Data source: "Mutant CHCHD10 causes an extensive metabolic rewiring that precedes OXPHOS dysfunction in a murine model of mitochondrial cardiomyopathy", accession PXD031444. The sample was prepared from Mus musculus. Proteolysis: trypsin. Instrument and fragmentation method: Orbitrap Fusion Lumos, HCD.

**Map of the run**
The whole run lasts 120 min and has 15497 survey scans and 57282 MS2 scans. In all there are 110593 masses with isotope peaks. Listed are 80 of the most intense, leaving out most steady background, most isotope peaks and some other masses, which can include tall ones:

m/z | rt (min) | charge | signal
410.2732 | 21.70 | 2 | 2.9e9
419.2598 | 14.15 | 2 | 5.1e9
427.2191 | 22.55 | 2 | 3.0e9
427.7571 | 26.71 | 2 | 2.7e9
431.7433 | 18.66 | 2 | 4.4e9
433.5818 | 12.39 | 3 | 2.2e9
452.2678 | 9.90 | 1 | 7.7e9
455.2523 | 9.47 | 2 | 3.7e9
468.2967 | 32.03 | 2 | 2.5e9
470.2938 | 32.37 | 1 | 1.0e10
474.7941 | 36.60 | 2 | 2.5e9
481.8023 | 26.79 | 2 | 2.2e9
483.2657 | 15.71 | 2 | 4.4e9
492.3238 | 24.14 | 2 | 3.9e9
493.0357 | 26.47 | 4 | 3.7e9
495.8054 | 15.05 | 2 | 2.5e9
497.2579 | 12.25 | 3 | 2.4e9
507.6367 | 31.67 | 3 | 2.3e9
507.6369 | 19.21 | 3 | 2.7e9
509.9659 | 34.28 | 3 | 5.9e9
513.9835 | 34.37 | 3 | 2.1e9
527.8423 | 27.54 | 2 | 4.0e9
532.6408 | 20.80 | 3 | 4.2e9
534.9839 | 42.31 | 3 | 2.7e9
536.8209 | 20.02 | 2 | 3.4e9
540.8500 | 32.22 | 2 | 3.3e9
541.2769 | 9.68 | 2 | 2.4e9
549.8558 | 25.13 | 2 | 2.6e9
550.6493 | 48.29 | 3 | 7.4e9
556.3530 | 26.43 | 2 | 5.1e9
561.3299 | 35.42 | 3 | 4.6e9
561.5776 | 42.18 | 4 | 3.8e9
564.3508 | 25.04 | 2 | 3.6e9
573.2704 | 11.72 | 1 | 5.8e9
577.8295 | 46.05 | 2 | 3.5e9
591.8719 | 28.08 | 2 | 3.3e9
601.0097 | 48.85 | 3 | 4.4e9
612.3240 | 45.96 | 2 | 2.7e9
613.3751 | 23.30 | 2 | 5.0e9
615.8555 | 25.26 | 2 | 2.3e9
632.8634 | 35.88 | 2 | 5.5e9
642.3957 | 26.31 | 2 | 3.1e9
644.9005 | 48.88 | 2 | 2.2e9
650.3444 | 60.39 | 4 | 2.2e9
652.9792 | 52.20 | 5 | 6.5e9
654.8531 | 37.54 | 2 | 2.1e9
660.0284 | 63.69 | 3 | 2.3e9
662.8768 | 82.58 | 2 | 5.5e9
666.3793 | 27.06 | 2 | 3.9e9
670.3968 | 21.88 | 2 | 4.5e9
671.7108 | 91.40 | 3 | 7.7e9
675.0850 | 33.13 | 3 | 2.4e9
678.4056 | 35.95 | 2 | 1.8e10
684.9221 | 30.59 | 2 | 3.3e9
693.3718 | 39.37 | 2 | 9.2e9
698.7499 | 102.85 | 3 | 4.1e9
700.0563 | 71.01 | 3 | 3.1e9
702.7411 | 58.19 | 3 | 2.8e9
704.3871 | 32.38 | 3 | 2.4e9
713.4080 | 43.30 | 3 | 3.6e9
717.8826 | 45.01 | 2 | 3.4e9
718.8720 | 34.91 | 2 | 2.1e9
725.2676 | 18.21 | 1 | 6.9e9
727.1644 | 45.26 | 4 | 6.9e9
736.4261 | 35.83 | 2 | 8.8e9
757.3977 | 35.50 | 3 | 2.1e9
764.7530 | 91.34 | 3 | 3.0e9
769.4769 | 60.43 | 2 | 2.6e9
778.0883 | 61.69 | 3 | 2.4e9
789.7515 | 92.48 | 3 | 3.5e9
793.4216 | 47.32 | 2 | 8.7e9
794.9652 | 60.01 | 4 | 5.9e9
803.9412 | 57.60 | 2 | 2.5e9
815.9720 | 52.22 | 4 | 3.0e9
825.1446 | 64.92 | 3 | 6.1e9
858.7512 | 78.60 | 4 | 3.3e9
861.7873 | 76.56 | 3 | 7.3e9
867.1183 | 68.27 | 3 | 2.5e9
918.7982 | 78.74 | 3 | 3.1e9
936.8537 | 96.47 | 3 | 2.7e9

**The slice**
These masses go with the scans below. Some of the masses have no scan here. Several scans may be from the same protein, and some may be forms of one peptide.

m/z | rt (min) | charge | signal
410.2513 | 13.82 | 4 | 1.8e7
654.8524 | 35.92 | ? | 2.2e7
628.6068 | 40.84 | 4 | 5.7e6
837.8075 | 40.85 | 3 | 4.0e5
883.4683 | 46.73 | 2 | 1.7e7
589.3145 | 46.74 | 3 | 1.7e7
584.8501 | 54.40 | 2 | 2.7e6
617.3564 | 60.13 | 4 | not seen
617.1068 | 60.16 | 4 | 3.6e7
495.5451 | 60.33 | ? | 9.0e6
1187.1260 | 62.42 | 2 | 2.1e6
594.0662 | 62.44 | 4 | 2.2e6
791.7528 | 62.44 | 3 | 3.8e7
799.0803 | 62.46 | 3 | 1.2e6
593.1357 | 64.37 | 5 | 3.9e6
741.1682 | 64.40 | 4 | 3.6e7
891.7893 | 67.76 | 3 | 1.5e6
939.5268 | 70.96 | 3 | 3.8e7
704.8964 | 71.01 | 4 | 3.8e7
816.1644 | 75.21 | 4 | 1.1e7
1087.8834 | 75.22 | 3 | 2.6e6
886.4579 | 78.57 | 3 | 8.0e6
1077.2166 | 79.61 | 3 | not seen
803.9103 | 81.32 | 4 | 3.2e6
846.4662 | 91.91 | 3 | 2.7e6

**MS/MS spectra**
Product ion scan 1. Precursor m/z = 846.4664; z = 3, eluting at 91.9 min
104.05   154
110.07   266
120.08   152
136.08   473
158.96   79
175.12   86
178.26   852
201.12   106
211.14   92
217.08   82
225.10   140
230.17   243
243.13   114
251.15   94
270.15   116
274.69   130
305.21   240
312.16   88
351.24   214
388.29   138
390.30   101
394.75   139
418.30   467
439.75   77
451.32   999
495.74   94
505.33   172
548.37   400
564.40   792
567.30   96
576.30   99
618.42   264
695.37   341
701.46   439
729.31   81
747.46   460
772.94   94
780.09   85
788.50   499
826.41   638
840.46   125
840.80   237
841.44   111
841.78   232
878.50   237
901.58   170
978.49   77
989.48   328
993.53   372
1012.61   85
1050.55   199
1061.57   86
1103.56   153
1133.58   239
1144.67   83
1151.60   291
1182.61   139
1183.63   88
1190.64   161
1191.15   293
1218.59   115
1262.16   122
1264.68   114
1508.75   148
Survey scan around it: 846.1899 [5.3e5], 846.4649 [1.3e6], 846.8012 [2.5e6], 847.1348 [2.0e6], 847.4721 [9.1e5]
Peptide: (+304.21)-ISIEMN(+0.98)GTLEDQLSHLK(+304.21) 99%
Peak labels: imm(M) 104.05, imm(H) 110.07, int(SI) 201.12, int(SH) 225.10, int(IE) 243.13, int(HL) 251.15, intact tag 305.21, y3++ 351.24, a1 390.30, y4++ 394.75, b1 418.30, y1 451.32, b2 505.33, y2 564.40, b3 618.42, y3 701.46, b4 747.46, y11++ 772.94, y4 788.50, prec-H2O+++ 840.46, prec-NH3+++ 840.80, b5 878.50, y5 901.58, b15-H2O++ 978.49, b6 993.53, y6-NH3 1012.61, b7 1050.55, b8-H2O 1133.58, y7 1144.67, b8 1151.60, b9 1264.68, b11 1508.75

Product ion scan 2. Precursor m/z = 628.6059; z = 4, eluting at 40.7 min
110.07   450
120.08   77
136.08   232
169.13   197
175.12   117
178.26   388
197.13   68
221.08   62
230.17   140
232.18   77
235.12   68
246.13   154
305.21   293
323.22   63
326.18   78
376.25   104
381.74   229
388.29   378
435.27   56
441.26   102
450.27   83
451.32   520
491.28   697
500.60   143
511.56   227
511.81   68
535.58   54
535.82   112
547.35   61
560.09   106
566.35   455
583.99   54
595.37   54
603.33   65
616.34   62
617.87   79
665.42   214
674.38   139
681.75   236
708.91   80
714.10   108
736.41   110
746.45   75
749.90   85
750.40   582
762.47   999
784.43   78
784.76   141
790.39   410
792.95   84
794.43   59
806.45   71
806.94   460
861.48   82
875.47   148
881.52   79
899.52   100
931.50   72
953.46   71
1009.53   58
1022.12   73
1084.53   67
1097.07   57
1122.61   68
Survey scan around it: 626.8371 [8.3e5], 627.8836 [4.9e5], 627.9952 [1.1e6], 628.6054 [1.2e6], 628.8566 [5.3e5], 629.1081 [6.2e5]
Peptide: (+304.21)-ADPSDYNK(+304.21)IHPVDK(+304.21) 99%
Peak labels: imm(H) 110.07, imm(Y) 136.08, int(PV-CO) 169.13, int(PV) 197.13, int(HP) 235.12, intact tag 305.21, b1 376.25, y4++ 381.74, y5-H2O++ 441.26, y5++ 450.27, y1 451.32, b2 491.28, int(NK(+304.21)) 547.35, y2 566.35, b10+++ 583.99, b11+++ 616.34, y3 665.42, y12+++ 674.38, b8++ 750.40, y4 762.47, b5 790.39, b9++ 806.94, b10++ 875.47, y5-H2O 881.52, y5 899.52, b6 953.46, int(PSDYNK(+304.21)) 1009.53

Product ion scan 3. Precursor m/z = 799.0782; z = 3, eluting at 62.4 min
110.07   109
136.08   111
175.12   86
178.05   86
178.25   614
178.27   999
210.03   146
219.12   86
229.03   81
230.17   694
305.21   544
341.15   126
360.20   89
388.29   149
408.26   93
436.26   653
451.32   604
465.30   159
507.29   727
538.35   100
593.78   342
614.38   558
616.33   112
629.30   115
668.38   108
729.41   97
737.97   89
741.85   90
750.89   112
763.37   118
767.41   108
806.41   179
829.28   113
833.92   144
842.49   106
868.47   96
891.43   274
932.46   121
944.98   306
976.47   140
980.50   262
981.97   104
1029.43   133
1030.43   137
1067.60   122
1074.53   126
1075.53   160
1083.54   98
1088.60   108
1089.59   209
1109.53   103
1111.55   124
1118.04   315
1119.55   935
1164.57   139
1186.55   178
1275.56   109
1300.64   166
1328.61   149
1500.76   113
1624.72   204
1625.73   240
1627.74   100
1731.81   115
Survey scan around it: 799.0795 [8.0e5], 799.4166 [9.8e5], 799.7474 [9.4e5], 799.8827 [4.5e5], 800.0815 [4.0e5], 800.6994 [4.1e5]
Peptide: (+304.21)-MAPYQGPDAAPGALDYK(+304.21) with a sodium ion in place of a proton (+21.982 Da); the site is not settled 90%
Peak labels: imm(Y) 136.08, intact tag 305.21, a1 408.26, b1 436.26, y1 451.32, b2 507.29, y2 614.38, y3 729.41, y12++ 750.89, b4 767.41, y13-NH3++ 806.41, y4 842.49, y15++ 944.98, y16++ 980.50, y7 1067.60, b8 1186.55, a10 1300.64, b10 1328.61, y12 1500.76

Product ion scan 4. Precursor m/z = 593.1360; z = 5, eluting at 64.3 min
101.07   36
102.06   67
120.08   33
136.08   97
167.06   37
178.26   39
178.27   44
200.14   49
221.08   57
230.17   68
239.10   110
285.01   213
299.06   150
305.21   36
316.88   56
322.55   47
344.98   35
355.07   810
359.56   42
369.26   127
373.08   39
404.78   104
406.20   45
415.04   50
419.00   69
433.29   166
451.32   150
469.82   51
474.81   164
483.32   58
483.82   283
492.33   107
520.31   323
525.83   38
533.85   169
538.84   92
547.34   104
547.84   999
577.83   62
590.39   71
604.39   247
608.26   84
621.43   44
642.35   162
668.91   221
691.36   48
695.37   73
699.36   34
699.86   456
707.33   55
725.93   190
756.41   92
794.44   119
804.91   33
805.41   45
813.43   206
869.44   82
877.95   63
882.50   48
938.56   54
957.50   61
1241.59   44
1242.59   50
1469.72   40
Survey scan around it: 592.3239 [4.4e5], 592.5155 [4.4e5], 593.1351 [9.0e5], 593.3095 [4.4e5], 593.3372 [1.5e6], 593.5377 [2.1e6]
Peptide: (+304.21)-K(+304.21)AGTQIENIDEDFRDGLK(+304.21) 99%
Peak labels: imm(Q) 101.07, imm(E) 102.06, imm(F) 120.08, intact tag 305.21, b1++ 369.26, b2++ 404.78, b3++ 433.29, y1 451.32, b4-H2O++ 474.81, b4++ 483.82, y6++ 520.31, b5-H2O++ 538.84, b5++ 547.84, y7++ 577.83, b6++ 604.39, y3 621.43, y8++ 642.35, b7++ 668.91, y9-NH3++ 691.36, y9++ 699.86, b8++ 725.93, y10++ 756.41, y11-NH3++ 804.91, y11-NH3++ M+1 805.41, y11++ 813.43, y12-NH3++ 869.44, y12++ 877.95

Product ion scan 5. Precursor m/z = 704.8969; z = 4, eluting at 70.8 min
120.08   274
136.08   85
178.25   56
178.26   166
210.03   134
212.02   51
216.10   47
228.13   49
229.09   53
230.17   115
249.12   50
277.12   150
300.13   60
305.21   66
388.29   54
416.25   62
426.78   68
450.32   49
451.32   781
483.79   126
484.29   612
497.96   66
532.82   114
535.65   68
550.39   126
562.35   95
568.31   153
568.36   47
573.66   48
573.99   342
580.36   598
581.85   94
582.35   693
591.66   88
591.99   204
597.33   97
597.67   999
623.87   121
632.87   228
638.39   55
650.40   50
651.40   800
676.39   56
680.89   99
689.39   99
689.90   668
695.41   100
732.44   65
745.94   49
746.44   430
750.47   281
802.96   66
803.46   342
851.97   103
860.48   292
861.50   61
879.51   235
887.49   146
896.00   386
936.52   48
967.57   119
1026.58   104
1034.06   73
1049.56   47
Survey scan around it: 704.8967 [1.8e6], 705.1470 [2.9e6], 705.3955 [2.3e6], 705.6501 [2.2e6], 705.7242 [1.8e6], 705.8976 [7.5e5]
Peptide: (+304.21)-K(+304.21)DDPVTNLNNAFEVAEK(+304.21) 99%
Peak labels: imm(F) 120.08, int(TN) 216.10, int(NL) 228.13, int(NN) 229.09, int(FE-CO) 249.12, int(FE) 277.12, int(NNA) 300.13, intact tag 305.21, b2++ 426.78, y1 451.32, b3++ 484.29, b4++ 532.82, y2-H2O 562.35, y2 580.36, b5++ 582.35, y8-H2O++ 597.33, b6-H2O++ 623.87, b6++ 632.87, y3 651.40, b7-H2O++ 680.89, b7++ 689.90, b8++ 746.44, y4 750.47, b9++ 803.46, b10-NH3++ 851.97, b10++ 860.48, y5-H2O 861.50, y5 879.51, b11-NH3++ 887.49, b11++ 896.00, b3 967.57, y6 1026.58, b13++ 1034.06

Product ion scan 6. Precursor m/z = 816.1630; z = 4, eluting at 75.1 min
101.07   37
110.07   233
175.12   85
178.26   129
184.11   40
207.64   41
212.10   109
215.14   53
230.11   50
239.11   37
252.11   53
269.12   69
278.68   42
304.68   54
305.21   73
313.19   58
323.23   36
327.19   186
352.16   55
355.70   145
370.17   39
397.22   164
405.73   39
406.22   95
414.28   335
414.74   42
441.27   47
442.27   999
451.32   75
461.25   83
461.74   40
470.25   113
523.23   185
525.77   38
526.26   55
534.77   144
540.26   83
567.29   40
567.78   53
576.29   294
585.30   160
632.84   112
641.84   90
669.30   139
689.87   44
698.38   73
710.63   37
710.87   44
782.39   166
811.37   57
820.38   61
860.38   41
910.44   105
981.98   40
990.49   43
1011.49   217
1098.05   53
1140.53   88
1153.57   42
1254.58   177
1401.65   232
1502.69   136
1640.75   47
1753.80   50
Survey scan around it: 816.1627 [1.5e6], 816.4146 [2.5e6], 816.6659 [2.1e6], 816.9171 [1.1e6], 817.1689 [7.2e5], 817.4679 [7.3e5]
Peptide: (+304.21)-HPNGTQETILLNHTFNETQIEW(+31.99)FR 90%
Peak labels: imm(Q) 101.07, imm(H) 110.07, y1 175.12, int(PN-CO) 184.11, int(PN) 212.10, int(TI) 215.14, int(TQ) 230.11, int(HT) 239.11, int(NH) 252.11, int(PNG) 269.12, intact tag 305.21, b3++ 327.19, b4++ 355.70, int(PNGT) 370.17, b5-H2O++ 397.22, b5++ 406.22, a1 414.28, b1 442.27, b6-H2O++ 461.25, b6-NH3++ 461.74, b6++ 470.25, y3-NH3 523.23, b7-H2O++ 525.77, b7-NH3++ 526.26, b7++ 534.77, y3 540.26, b8-H2O++ 576.29, b8++ 585.30, b9-H2O++ 632.84, b9++ 641.84, y4 669.30, b10-NH3++ 689.87, b10++ 698.38, y5 782.39, y12-H2O++ 811.37, y12++ 820.38, y6 910.44, y15-NH3++ 981.98, y15++ 990.49, y7 1011.49, y8 1140.53, y9 1254.58, y10 1401.65, y11 1502.69, y13 1753.80

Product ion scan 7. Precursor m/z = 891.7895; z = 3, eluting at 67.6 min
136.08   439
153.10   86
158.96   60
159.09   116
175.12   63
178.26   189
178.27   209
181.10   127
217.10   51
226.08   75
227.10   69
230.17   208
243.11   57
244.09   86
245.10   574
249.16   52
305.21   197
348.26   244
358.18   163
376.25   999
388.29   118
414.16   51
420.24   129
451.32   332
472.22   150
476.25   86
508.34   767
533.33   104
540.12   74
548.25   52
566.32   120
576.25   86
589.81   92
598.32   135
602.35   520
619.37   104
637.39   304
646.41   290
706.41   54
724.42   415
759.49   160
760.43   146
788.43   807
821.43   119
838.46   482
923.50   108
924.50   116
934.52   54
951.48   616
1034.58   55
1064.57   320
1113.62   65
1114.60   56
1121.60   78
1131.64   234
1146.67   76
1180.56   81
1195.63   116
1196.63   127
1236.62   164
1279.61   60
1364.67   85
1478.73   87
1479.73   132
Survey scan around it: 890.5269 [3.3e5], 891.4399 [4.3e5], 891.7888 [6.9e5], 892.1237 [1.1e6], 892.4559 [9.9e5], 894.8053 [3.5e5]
Peptide: (+304.21)-APEWYIGDQNPM(+15.99)LNSEGK(+304.21) 99%
Peak labels: imm(Y) 136.08, imm(W) 159.09, int(PM(+15.99)-CO) 217.10, int(PE) 227.10, int(QN) 243.11, int(DQ) 244.09, int(PM(+15.99)) 245.10, intact tag 305.21, a1 348.26, int(PM(+15.99)L) 358.18, b1 376.25, y1 451.32, int(NPM(+15.99)L) 472.22, y2 508.34, y8-CH4SO++ 566.32, int(PEWY) 576.25, y8-NH3++ 589.81, y8++ 598.32, b3 602.35, y3-H2O 619.37, y3 637.39, y4-H2O 706.41, y4 724.42, a4 760.43, b4 788.43, y5-NH3 821.43, y5 838.46, y6-NH3 934.52, y7-CH4SO 1034.58, b6 1064.57, b7 1121.60, y8-CH4SO 1131.64, y8 1195.63, y8 M+1 1196.63, b8 1236.62, b9 1364.67, b10 1478.73, b10 M+1 1479.73

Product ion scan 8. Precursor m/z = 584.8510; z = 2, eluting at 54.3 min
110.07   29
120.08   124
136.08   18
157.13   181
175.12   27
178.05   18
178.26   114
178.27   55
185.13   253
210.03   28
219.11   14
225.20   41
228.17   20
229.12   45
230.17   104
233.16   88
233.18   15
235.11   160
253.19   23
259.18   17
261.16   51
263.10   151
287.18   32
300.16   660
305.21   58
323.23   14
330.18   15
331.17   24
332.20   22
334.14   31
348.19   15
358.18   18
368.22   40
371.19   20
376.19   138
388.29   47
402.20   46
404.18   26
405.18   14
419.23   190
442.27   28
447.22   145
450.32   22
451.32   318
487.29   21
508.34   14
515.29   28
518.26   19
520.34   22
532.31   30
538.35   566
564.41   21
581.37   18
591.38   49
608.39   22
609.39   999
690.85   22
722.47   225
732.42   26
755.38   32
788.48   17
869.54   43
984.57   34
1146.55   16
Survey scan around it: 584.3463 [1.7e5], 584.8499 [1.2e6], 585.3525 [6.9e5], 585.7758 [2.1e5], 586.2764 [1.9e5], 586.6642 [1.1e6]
Peptide: ALDFIASK(+304.21) 99%
Peak labels: imm(F) 120.08, a2 157.13, b2 185.13, int(LD) 229.12, int(FI-CO) 233.16, int(DF-CO) 235.11, int(FI) 261.16, int(DF) 263.10, b3 300.16, intact tag 305.21, int(FIA) 332.20, int(LDF) 376.19, a4 419.23, b4 447.22, y1 451.32, y2-H2O 520.34, y2 538.35, y3-H2O 591.38, y3 609.39, y4 722.47, y5 869.54, y6 984.57

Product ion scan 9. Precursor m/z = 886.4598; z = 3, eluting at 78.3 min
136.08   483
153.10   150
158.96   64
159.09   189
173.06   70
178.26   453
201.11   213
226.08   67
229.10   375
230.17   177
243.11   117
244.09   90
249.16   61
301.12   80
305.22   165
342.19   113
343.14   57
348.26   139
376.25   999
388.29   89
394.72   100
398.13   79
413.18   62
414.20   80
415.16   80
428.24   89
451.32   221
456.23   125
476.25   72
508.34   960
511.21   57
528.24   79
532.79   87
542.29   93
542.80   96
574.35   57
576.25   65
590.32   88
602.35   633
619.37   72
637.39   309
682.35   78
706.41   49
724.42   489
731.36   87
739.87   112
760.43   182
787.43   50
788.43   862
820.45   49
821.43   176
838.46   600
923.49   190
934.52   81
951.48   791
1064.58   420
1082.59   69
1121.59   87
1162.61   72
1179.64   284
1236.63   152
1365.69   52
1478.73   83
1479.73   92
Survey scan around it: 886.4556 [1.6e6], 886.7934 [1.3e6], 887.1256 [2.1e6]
Against scan 7, this peptide measures about 15.99 Da lighter. Recurring here: that scan's b7, b8, b10, y1, y2, y3, y4 and y5. Moved by the same mass, divided by the ion's charge: that scan's y8 to 1179.64, y8++ to 590.32.
Peptide: (+304.21)-APEWYIGDQNPMLNSEGK(+304.21) 99%
Peak labels: imm(Y) 136.08, imm(W) 159.09, int(GD) 173.06, int(PM-CO) 201.11, int(PM) 229.10, int(QN) 243.11, int(DQ) 244.09, int(GDQ) 301.12, intact tag 305.22, int(PML) 342.19, int(NPM) 343.14, a1 348.26, b1 376.25, int(PEW) 413.18, int(IGDQ) 414.20, int(GDQN) 415.16, y1 451.32, int(NPML) 456.23, y2 508.34, y7-H2O++ 532.79, a3 574.35, int(PEWY) 576.25, y8++ 590.32, b3 602.35, y3-H2O 619.37, y3 637.39, y4-H2O 706.41, y4 724.42, a4 760.43, b4 788.43, y5-H2O 820.45, y5-NH3 821.43, y5 838.46, y6-NH3 934.52, b6 1064.58, y7 1082.59, b7 1121.59, y8-NH3 1162.61, y8 1179.64, b8 1236.63, b10 1478.73, b10 M+1 1479.73

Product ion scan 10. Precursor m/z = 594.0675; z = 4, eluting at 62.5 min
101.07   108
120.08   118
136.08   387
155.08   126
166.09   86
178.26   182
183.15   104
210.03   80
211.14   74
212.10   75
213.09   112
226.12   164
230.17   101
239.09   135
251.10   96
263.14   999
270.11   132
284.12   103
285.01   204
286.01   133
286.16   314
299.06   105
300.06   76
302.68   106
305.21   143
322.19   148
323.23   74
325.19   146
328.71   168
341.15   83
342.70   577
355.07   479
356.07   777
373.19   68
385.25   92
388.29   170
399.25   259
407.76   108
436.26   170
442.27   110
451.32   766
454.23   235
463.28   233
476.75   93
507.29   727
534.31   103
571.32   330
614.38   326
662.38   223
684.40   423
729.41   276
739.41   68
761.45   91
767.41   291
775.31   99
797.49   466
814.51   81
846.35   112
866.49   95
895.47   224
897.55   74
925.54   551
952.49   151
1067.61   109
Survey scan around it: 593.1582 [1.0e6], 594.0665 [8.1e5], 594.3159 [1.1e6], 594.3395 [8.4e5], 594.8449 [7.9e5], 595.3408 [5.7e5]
Against scan 3, this peptide measures about 21.97 Da lighter. Recurring here: scan 3's b1, b2, b4, y1, y2, y3 and y7.
Peptide: (+304.21)-MAPYQGPDAAPGALDYK(+304.21) 99%
Peak labels: imm(Q) 101.07, imm(Y) 136.08, int(APG) 226.12, int(GPD) 270.11, int(PDA) 284.12, intact tag 305.21, int(GPDA) 341.15, b1 436.26, y1 451.32, int(PGALD) 454.23, b2 507.29, y7++ 534.31, y2 614.38, y3 729.41, a4 739.41, b4 767.41, b5 895.47, b6 952.49, y7 1067.61

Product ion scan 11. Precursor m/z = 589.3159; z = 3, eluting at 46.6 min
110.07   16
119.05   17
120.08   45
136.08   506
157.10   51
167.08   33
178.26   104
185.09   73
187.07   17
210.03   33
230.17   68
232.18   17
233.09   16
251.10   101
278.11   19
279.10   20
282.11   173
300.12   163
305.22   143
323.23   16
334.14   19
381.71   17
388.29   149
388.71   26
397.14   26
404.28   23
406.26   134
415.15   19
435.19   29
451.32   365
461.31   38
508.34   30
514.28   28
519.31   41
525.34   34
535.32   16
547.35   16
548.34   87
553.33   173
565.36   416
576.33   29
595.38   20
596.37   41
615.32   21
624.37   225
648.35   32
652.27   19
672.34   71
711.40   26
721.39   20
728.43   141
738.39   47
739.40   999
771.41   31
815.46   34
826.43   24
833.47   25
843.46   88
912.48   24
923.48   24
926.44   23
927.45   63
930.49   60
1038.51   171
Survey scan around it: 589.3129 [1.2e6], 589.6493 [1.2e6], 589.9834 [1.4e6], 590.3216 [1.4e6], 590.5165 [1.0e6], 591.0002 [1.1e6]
Peptide: (+304.21)-TFADPSDYNK(+304.21) 99%
Peak labels: imm(F) 120.08, imm(Y) 136.08, int(PS-CO) 157.10, int(PS-H2O) 167.08, int(PS) 185.09, int(AD) 187.07, int(DY-CO) 251.10, int(YN) 278.11, int(DY) 279.10, int(DPS-H2O) 282.11, int(DPS) 300.12, intact tag 305.22, int(FAD) 334.14, b1 406.26, int(DPSD) 415.15, y1 451.32, y6++ 514.28, a2 525.34, b2-H2O 535.32, y2-H2O 547.35, y2-NH3 548.34, b2 553.33, y2 565.36, a3 596.37, b3 624.37, y3-NH3 711.40, b4-H2O 721.39, y3 728.43, b4 739.40, y4-NH3 826.43, y4 843.46, y5-H2O 912.48, b6 923.48, y5 930.49, b7 1038.51

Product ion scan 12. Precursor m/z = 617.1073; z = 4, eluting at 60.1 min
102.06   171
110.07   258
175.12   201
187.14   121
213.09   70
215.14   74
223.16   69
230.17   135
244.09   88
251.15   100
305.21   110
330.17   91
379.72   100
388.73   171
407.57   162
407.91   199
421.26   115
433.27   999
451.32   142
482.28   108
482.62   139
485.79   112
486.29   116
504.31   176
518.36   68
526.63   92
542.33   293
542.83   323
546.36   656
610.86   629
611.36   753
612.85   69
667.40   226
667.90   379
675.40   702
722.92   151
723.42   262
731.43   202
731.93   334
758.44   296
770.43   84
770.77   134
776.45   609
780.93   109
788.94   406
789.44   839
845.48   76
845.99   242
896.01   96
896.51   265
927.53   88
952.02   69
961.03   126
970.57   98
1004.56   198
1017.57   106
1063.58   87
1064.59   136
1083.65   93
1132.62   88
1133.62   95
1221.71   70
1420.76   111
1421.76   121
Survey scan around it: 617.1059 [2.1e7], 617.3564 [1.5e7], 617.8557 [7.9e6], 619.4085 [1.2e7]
Peptide: (+304.21)-QLETIDQLHLEYAK(+304.21)R 99%
Peak labels: imm(E) 102.06, imm(H) 110.07, y1 175.12, int(TI-CO) 187.14, int(TI) 215.14, int(LH-CO) 223.16, int(DQ) 244.09, int(LH) 251.15, intact tag 305.21, int(TID) 330.17, y7+++ 407.57, y7+++ M+1 407.91, y4++ 421.26, b1 433.27, y5++ 485.79, y5++ M+1 486.29, a2 518.36, y6++ 542.33, y6++ M+1 542.83, b2 546.36, y7++ 610.86, y7++ M+1 611.36, prec-NH3++++ 612.85, y8++ 667.40, b3 675.40, y9-NH3++ 722.92, y9-NH3++ M+1 723.42, y9++ 731.43, y9++ M+1 731.93, b4-H2O 758.44, b4 776.45, y10++ 788.94, y11++ 845.48, y12++ 896.01, y13-NH3++ 952.02, y5 970.57, b6 1004.56, y6 1083.65, b7 1132.62, b7 M+1 1133.62

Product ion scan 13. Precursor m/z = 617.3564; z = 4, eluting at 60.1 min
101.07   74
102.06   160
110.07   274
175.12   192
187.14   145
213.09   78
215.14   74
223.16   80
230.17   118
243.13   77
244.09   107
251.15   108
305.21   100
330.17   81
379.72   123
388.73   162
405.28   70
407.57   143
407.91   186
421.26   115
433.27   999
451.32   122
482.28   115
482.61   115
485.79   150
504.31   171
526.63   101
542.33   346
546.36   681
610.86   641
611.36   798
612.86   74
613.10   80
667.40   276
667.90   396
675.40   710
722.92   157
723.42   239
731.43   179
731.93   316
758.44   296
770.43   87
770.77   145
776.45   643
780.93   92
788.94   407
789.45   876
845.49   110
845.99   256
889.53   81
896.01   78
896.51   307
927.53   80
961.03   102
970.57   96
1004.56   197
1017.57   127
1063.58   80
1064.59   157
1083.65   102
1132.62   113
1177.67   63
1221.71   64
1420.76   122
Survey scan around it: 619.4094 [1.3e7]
Peptide: (+304.21)-QLETIDQLHLEYAK(+304.21)R at M+1 99%
Peak labels: imm(Q) 101.07, imm(E) 102.06, imm(H) 110.07, y1 175.12, int(TI-CO) 187.14, int(TI) 215.14, int(LH-CO) 223.16, int(LE) 243.13, int(DQ) 244.09, int(LH) 251.15, intact tag 305.21, int(TID) 330.17, a1 405.28, y7+++ 407.57, y7+++ M+1 407.91, y4++ 421.26, b1 433.27, y5++ 485.79, y6++ 542.33, b2 546.36, y7++ 610.86, y7++ M+1 611.36, prec-NH3++++ 612.86, prec-NH3++++ M+1 613.10, y8++ 667.40, y8++ M+1 667.90, b3 675.40, y9-NH3++ 722.92, y9-NH3++ M+1 723.42, y9++ 731.43, y9++ M+1 731.93, b4-H2O 758.44, b4 776.45, y10++ 788.94, y10++ M+1 789.45, y11++ 845.49, y11++ M+1 845.99, b5 889.53, y12++ 896.01, y12++ M+1 896.51, y5 970.57, b6 1004.56, y6 1083.65, b7 1132.62

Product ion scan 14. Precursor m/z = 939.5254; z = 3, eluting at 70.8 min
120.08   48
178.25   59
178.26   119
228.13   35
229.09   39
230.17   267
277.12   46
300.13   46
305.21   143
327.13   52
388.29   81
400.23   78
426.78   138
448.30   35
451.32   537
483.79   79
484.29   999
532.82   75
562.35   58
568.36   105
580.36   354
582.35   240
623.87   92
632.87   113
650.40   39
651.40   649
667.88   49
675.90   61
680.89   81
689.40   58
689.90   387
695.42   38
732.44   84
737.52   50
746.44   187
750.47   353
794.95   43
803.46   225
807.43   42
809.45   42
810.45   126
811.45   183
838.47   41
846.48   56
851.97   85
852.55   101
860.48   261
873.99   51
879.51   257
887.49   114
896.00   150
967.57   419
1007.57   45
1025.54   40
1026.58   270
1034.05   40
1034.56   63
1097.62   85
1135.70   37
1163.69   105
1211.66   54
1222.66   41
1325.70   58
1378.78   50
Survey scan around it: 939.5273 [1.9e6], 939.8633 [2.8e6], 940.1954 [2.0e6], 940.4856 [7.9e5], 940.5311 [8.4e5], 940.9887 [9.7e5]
Same neutral mass as scan 5, at another charge and at about the same time. Recurring here: that scan's b11++, b13++, y1, y2, y3, y4, y5 and y6.
Peptide: (+304.21)-K(+304.21)DDPVTNLNNAFEVAEK(+304.21) 99%
Peak labels: imm(F) 120.08, int(NL) 228.13, int(NN) 229.09, int(FE) 277.12, int(NNA) 300.13, intact tag 305.21, b2++ 426.78, y1 451.32, b3++ 484.29, b4++ 532.82, y2-H2O 562.35, y2 580.36, b5++ 582.35, b6-H2O++ 623.87, b6++ 632.87, y3 651.40, b7-H2O++ 680.89, b7++ 689.90, b1 737.52, b8++ 746.44, y4 750.47, b9-NH3++ 794.95, b9++ 803.46, b10-NH3++ 851.97, b2 852.55, b10++ 860.48, y5 879.51, b11-NH3++ 887.49, b11++ 896.00, b3 967.57, b13-NH3++ 1025.54, y6 1026.58, b13++ 1034.05, b13++ M+1 1034.56, y7 1097.62, a5 1135.70, b5 1163.69, y8 1211.66, y9 1325.70, b7 1378.78

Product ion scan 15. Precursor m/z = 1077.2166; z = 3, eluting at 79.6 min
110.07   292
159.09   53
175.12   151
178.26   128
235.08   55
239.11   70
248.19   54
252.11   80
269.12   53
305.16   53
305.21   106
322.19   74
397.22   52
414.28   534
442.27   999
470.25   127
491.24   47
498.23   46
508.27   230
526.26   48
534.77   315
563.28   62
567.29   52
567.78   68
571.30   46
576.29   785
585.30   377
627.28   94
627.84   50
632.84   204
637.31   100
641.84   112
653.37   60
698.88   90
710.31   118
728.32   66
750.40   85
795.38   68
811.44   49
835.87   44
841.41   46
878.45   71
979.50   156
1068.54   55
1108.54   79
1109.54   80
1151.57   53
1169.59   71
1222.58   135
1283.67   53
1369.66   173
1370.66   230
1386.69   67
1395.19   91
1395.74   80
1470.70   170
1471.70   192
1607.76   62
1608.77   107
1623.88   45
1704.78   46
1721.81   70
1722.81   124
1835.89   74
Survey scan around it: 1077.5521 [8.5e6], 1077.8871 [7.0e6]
Compared with scan 6, the neutral mass is about 31.99 Da lighter. Shared peaks include scan 6's b1, b6++, b7++, b8++, b9++ and y1. Moved by the same mass: scan 6's y3 to 508.27, y4 to 637.31, y5 to 750.40, y6 to 878.45, y7 to 979.50.
Peptide: (+304.21)-HPNGTQETILLNHTFNETQIEWFR 99%
Peak labels: imm(H) 110.07, imm(W) 159.09, y1 175.12, int(HT) 239.11, int(NH) 252.11, int(PNG) 269.12, y2-NH3 305.16, intact tag 305.21, y2 322.19, b5-H2O++ 397.22, a1 414.28, b1 442.27, b6++ 470.25, y3-NH3 491.24, int(PNGTQ) 498.23, y3 508.27, b7-NH3++ 526.26, b7++ 534.77, b8-H2O++ 576.29, b8++ 585.30, int(PNGTQE) 627.28, b9-H2O++ 632.84, y4 637.31, b9++ 641.84, b3 653.37, y5 750.40, y12-H2O++ 795.38, b5 811.44, y6 878.45, y7 979.50, b7 1068.54, y8 1108.54, y8 M+1 1109.54, b8-H2O 1151.57, b8 1169.59, y9 1222.58, y10 1369.66, y10 M+1 1370.66, y11 1470.70, y11 M+1 1471.70, y12 1607.76, y12 M+1 1608.77, y13-NH3 1704.78, y13 1721.81, y13 M+1 1722.81

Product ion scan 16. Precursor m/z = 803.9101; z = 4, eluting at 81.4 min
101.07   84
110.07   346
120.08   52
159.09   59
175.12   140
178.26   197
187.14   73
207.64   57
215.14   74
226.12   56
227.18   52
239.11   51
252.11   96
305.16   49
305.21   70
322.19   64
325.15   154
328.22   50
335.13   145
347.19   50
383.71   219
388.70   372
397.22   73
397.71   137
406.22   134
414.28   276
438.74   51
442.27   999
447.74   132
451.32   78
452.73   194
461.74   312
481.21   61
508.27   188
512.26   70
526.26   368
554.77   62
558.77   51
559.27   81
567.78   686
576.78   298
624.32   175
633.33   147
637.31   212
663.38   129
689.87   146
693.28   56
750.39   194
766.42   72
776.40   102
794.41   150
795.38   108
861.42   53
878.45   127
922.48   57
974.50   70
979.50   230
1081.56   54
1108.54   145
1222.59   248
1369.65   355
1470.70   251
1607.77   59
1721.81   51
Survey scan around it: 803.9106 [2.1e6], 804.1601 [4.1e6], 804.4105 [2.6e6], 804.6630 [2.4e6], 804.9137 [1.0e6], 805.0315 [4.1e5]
Relative to scan 15, this peptide measures about 17.02 Da lighter. Shared peaks include scan 15's y6, y7, y8, y9, y10, y11, y12 and y13. Shifted by that mass, divided by the ion's charge: that scan's b5 to 794.41, b6++ to 461.74, b7++ to 526.26, b8++ to 576.78, b9++ to 633.33.
Peptide: (+304.21)-HPN(-17.03)GTQETILLNHTFNETQIEWFR 70%
Peak labels: imm(Q) 101.07, imm(H) 110.07, imm(F) 120.08, imm(W) 159.09, y1 175.12, int(TI-CO) 187.14, int(TI) 215.14, int(IL) 227.18, int(HT) 239.11, int(NH) 252.11, y2-NH3 305.16, intact tag 305.21, y2 322.19, int(TIL) 328.22, b4++ 347.19, b5-H2O++ 388.70, b5++ 397.71, a1 414.28, b1 442.27, b6-H2O++ 452.73, b6++ 461.74, int(PN(-17.03)GTQ) 481.21, y3 508.27, b7++ 526.26, y8++ 554.77, b8-H2O++ 567.78, b8++ 576.78, b9-H2O++ 624.32, b9++ 633.33, y4 637.31, b10++ 689.87, y5 750.39, a5 766.42, b5-H2O 776.40, b5 794.41, y12-H2O++ 795.38, y6 878.45, b6 922.48, y15++ 974.50, y7 979.50, y17++ 1081.56, y8 1108.54, y9 1222.59, y10 1369.65, y11 1470.70, y12 1607.77, y13 1721.81

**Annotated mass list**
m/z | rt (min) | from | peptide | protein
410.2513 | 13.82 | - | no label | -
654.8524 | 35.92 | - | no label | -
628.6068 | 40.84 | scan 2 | (+304.21)-ADPSDYNK(+304.21)IHPVDK(+304.21) | Aco2
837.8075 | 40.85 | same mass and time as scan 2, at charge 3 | (+304.21)-ADPSDYNK(+304.21)IHPVDK(+304.21) | Aco2
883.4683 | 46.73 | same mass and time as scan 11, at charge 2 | (+304.21)-TFADPSDYNK(+304.21) | Aco2
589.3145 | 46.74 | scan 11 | (+304.21)-TFADPSDYNK(+304.21) | Aco2
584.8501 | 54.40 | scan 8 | ALDFIASK(+304.21) | Actn4 (or a close relative)
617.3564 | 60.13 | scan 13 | (+304.21)-QLETIDQLHLEYAK(+304.21)R at M+1 | Actn4
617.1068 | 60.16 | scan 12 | (+304.21)-QLETIDQLHLEYAK(+304.21)R | Actn4
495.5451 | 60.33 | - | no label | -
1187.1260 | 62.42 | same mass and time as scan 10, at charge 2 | (+304.21)-MAPYQGPDAAPGALDYK(+304.21) | Actn4
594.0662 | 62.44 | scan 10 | (+304.21)-MAPYQGPDAAPGALDYK(+304.21) | Actn4
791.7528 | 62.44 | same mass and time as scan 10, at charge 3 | (+304.21)-MAPYQGPDAAPGALDYK(+304.21) | Actn4
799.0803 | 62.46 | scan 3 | (+304.21)-MAPYQGPDAAPGALDYK(+304.21), carrying a sodium ion in place of a proton (+21.982 Da) at an undetermined site | Actn4
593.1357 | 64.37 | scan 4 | (+304.21)-K(+304.21)AGTQIENIDEDFRDGLK(+304.21) | Actn4
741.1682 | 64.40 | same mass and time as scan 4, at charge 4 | (+304.21)-K(+304.21)AGTQIENIDEDFRDGLK(+304.21) | Actn4
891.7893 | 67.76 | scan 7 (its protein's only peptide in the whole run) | (+304.21)-APEWYIGDQNPM(+15.99)LNSEGK(+304.21) | Selenop (rests on one peptide)
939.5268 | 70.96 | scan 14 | (+304.21)-K(+304.21)DDPVTNLNNAFEVAEK(+304.21) | Actn4
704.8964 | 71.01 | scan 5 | (+304.21)-K(+304.21)DDPVTNLNNAFEVAEK(+304.21) | Actn4
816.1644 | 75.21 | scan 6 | (+304.21)-HPNGTQETILLNHTFNETQIEW(+31.99)FR | Aco2
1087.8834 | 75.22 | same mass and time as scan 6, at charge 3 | (+304.21)-HPNGTQETILLNHTFNETQIEW(+31.99)FR | Aco2
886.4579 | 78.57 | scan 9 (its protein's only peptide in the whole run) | (+304.21)-APEWYIGDQNPMLNSEGK(+304.21) | Selenop (rests on one peptide)
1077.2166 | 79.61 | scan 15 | (+304.21)-HPNGTQETILLNHTFNETQIEWFR | Aco2
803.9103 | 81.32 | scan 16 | (+304.21)-HPN(-17.03)GTQETILLNHTFNETQIEWFR (uncertain) | Aco2, if the peptide is right
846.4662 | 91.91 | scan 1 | (+304.21)-ISIEMN(+0.98)GTLEDQLSHLK(+304.21) | Actn4

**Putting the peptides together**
- Scans 1, 3, 4, 5, 8, 10, 12, 13 and 14: 6 peptides of Alpha-actinin-4 (Actn4, P57780). These scans cover residues 67-84, 116-123, 218-234, 523-537, 676-692 and 884-900 of its 912 residues. 1 of the peptides could also come from a close relative.
- Scans 2, 6, 11 and 15: 3 peptides of Aconitate hydratase, mitochondrial (Aco2, Q99KI0). These scans cover residues 708-723 and 744-767 of its 780 residues. Scan 16 may belong here too.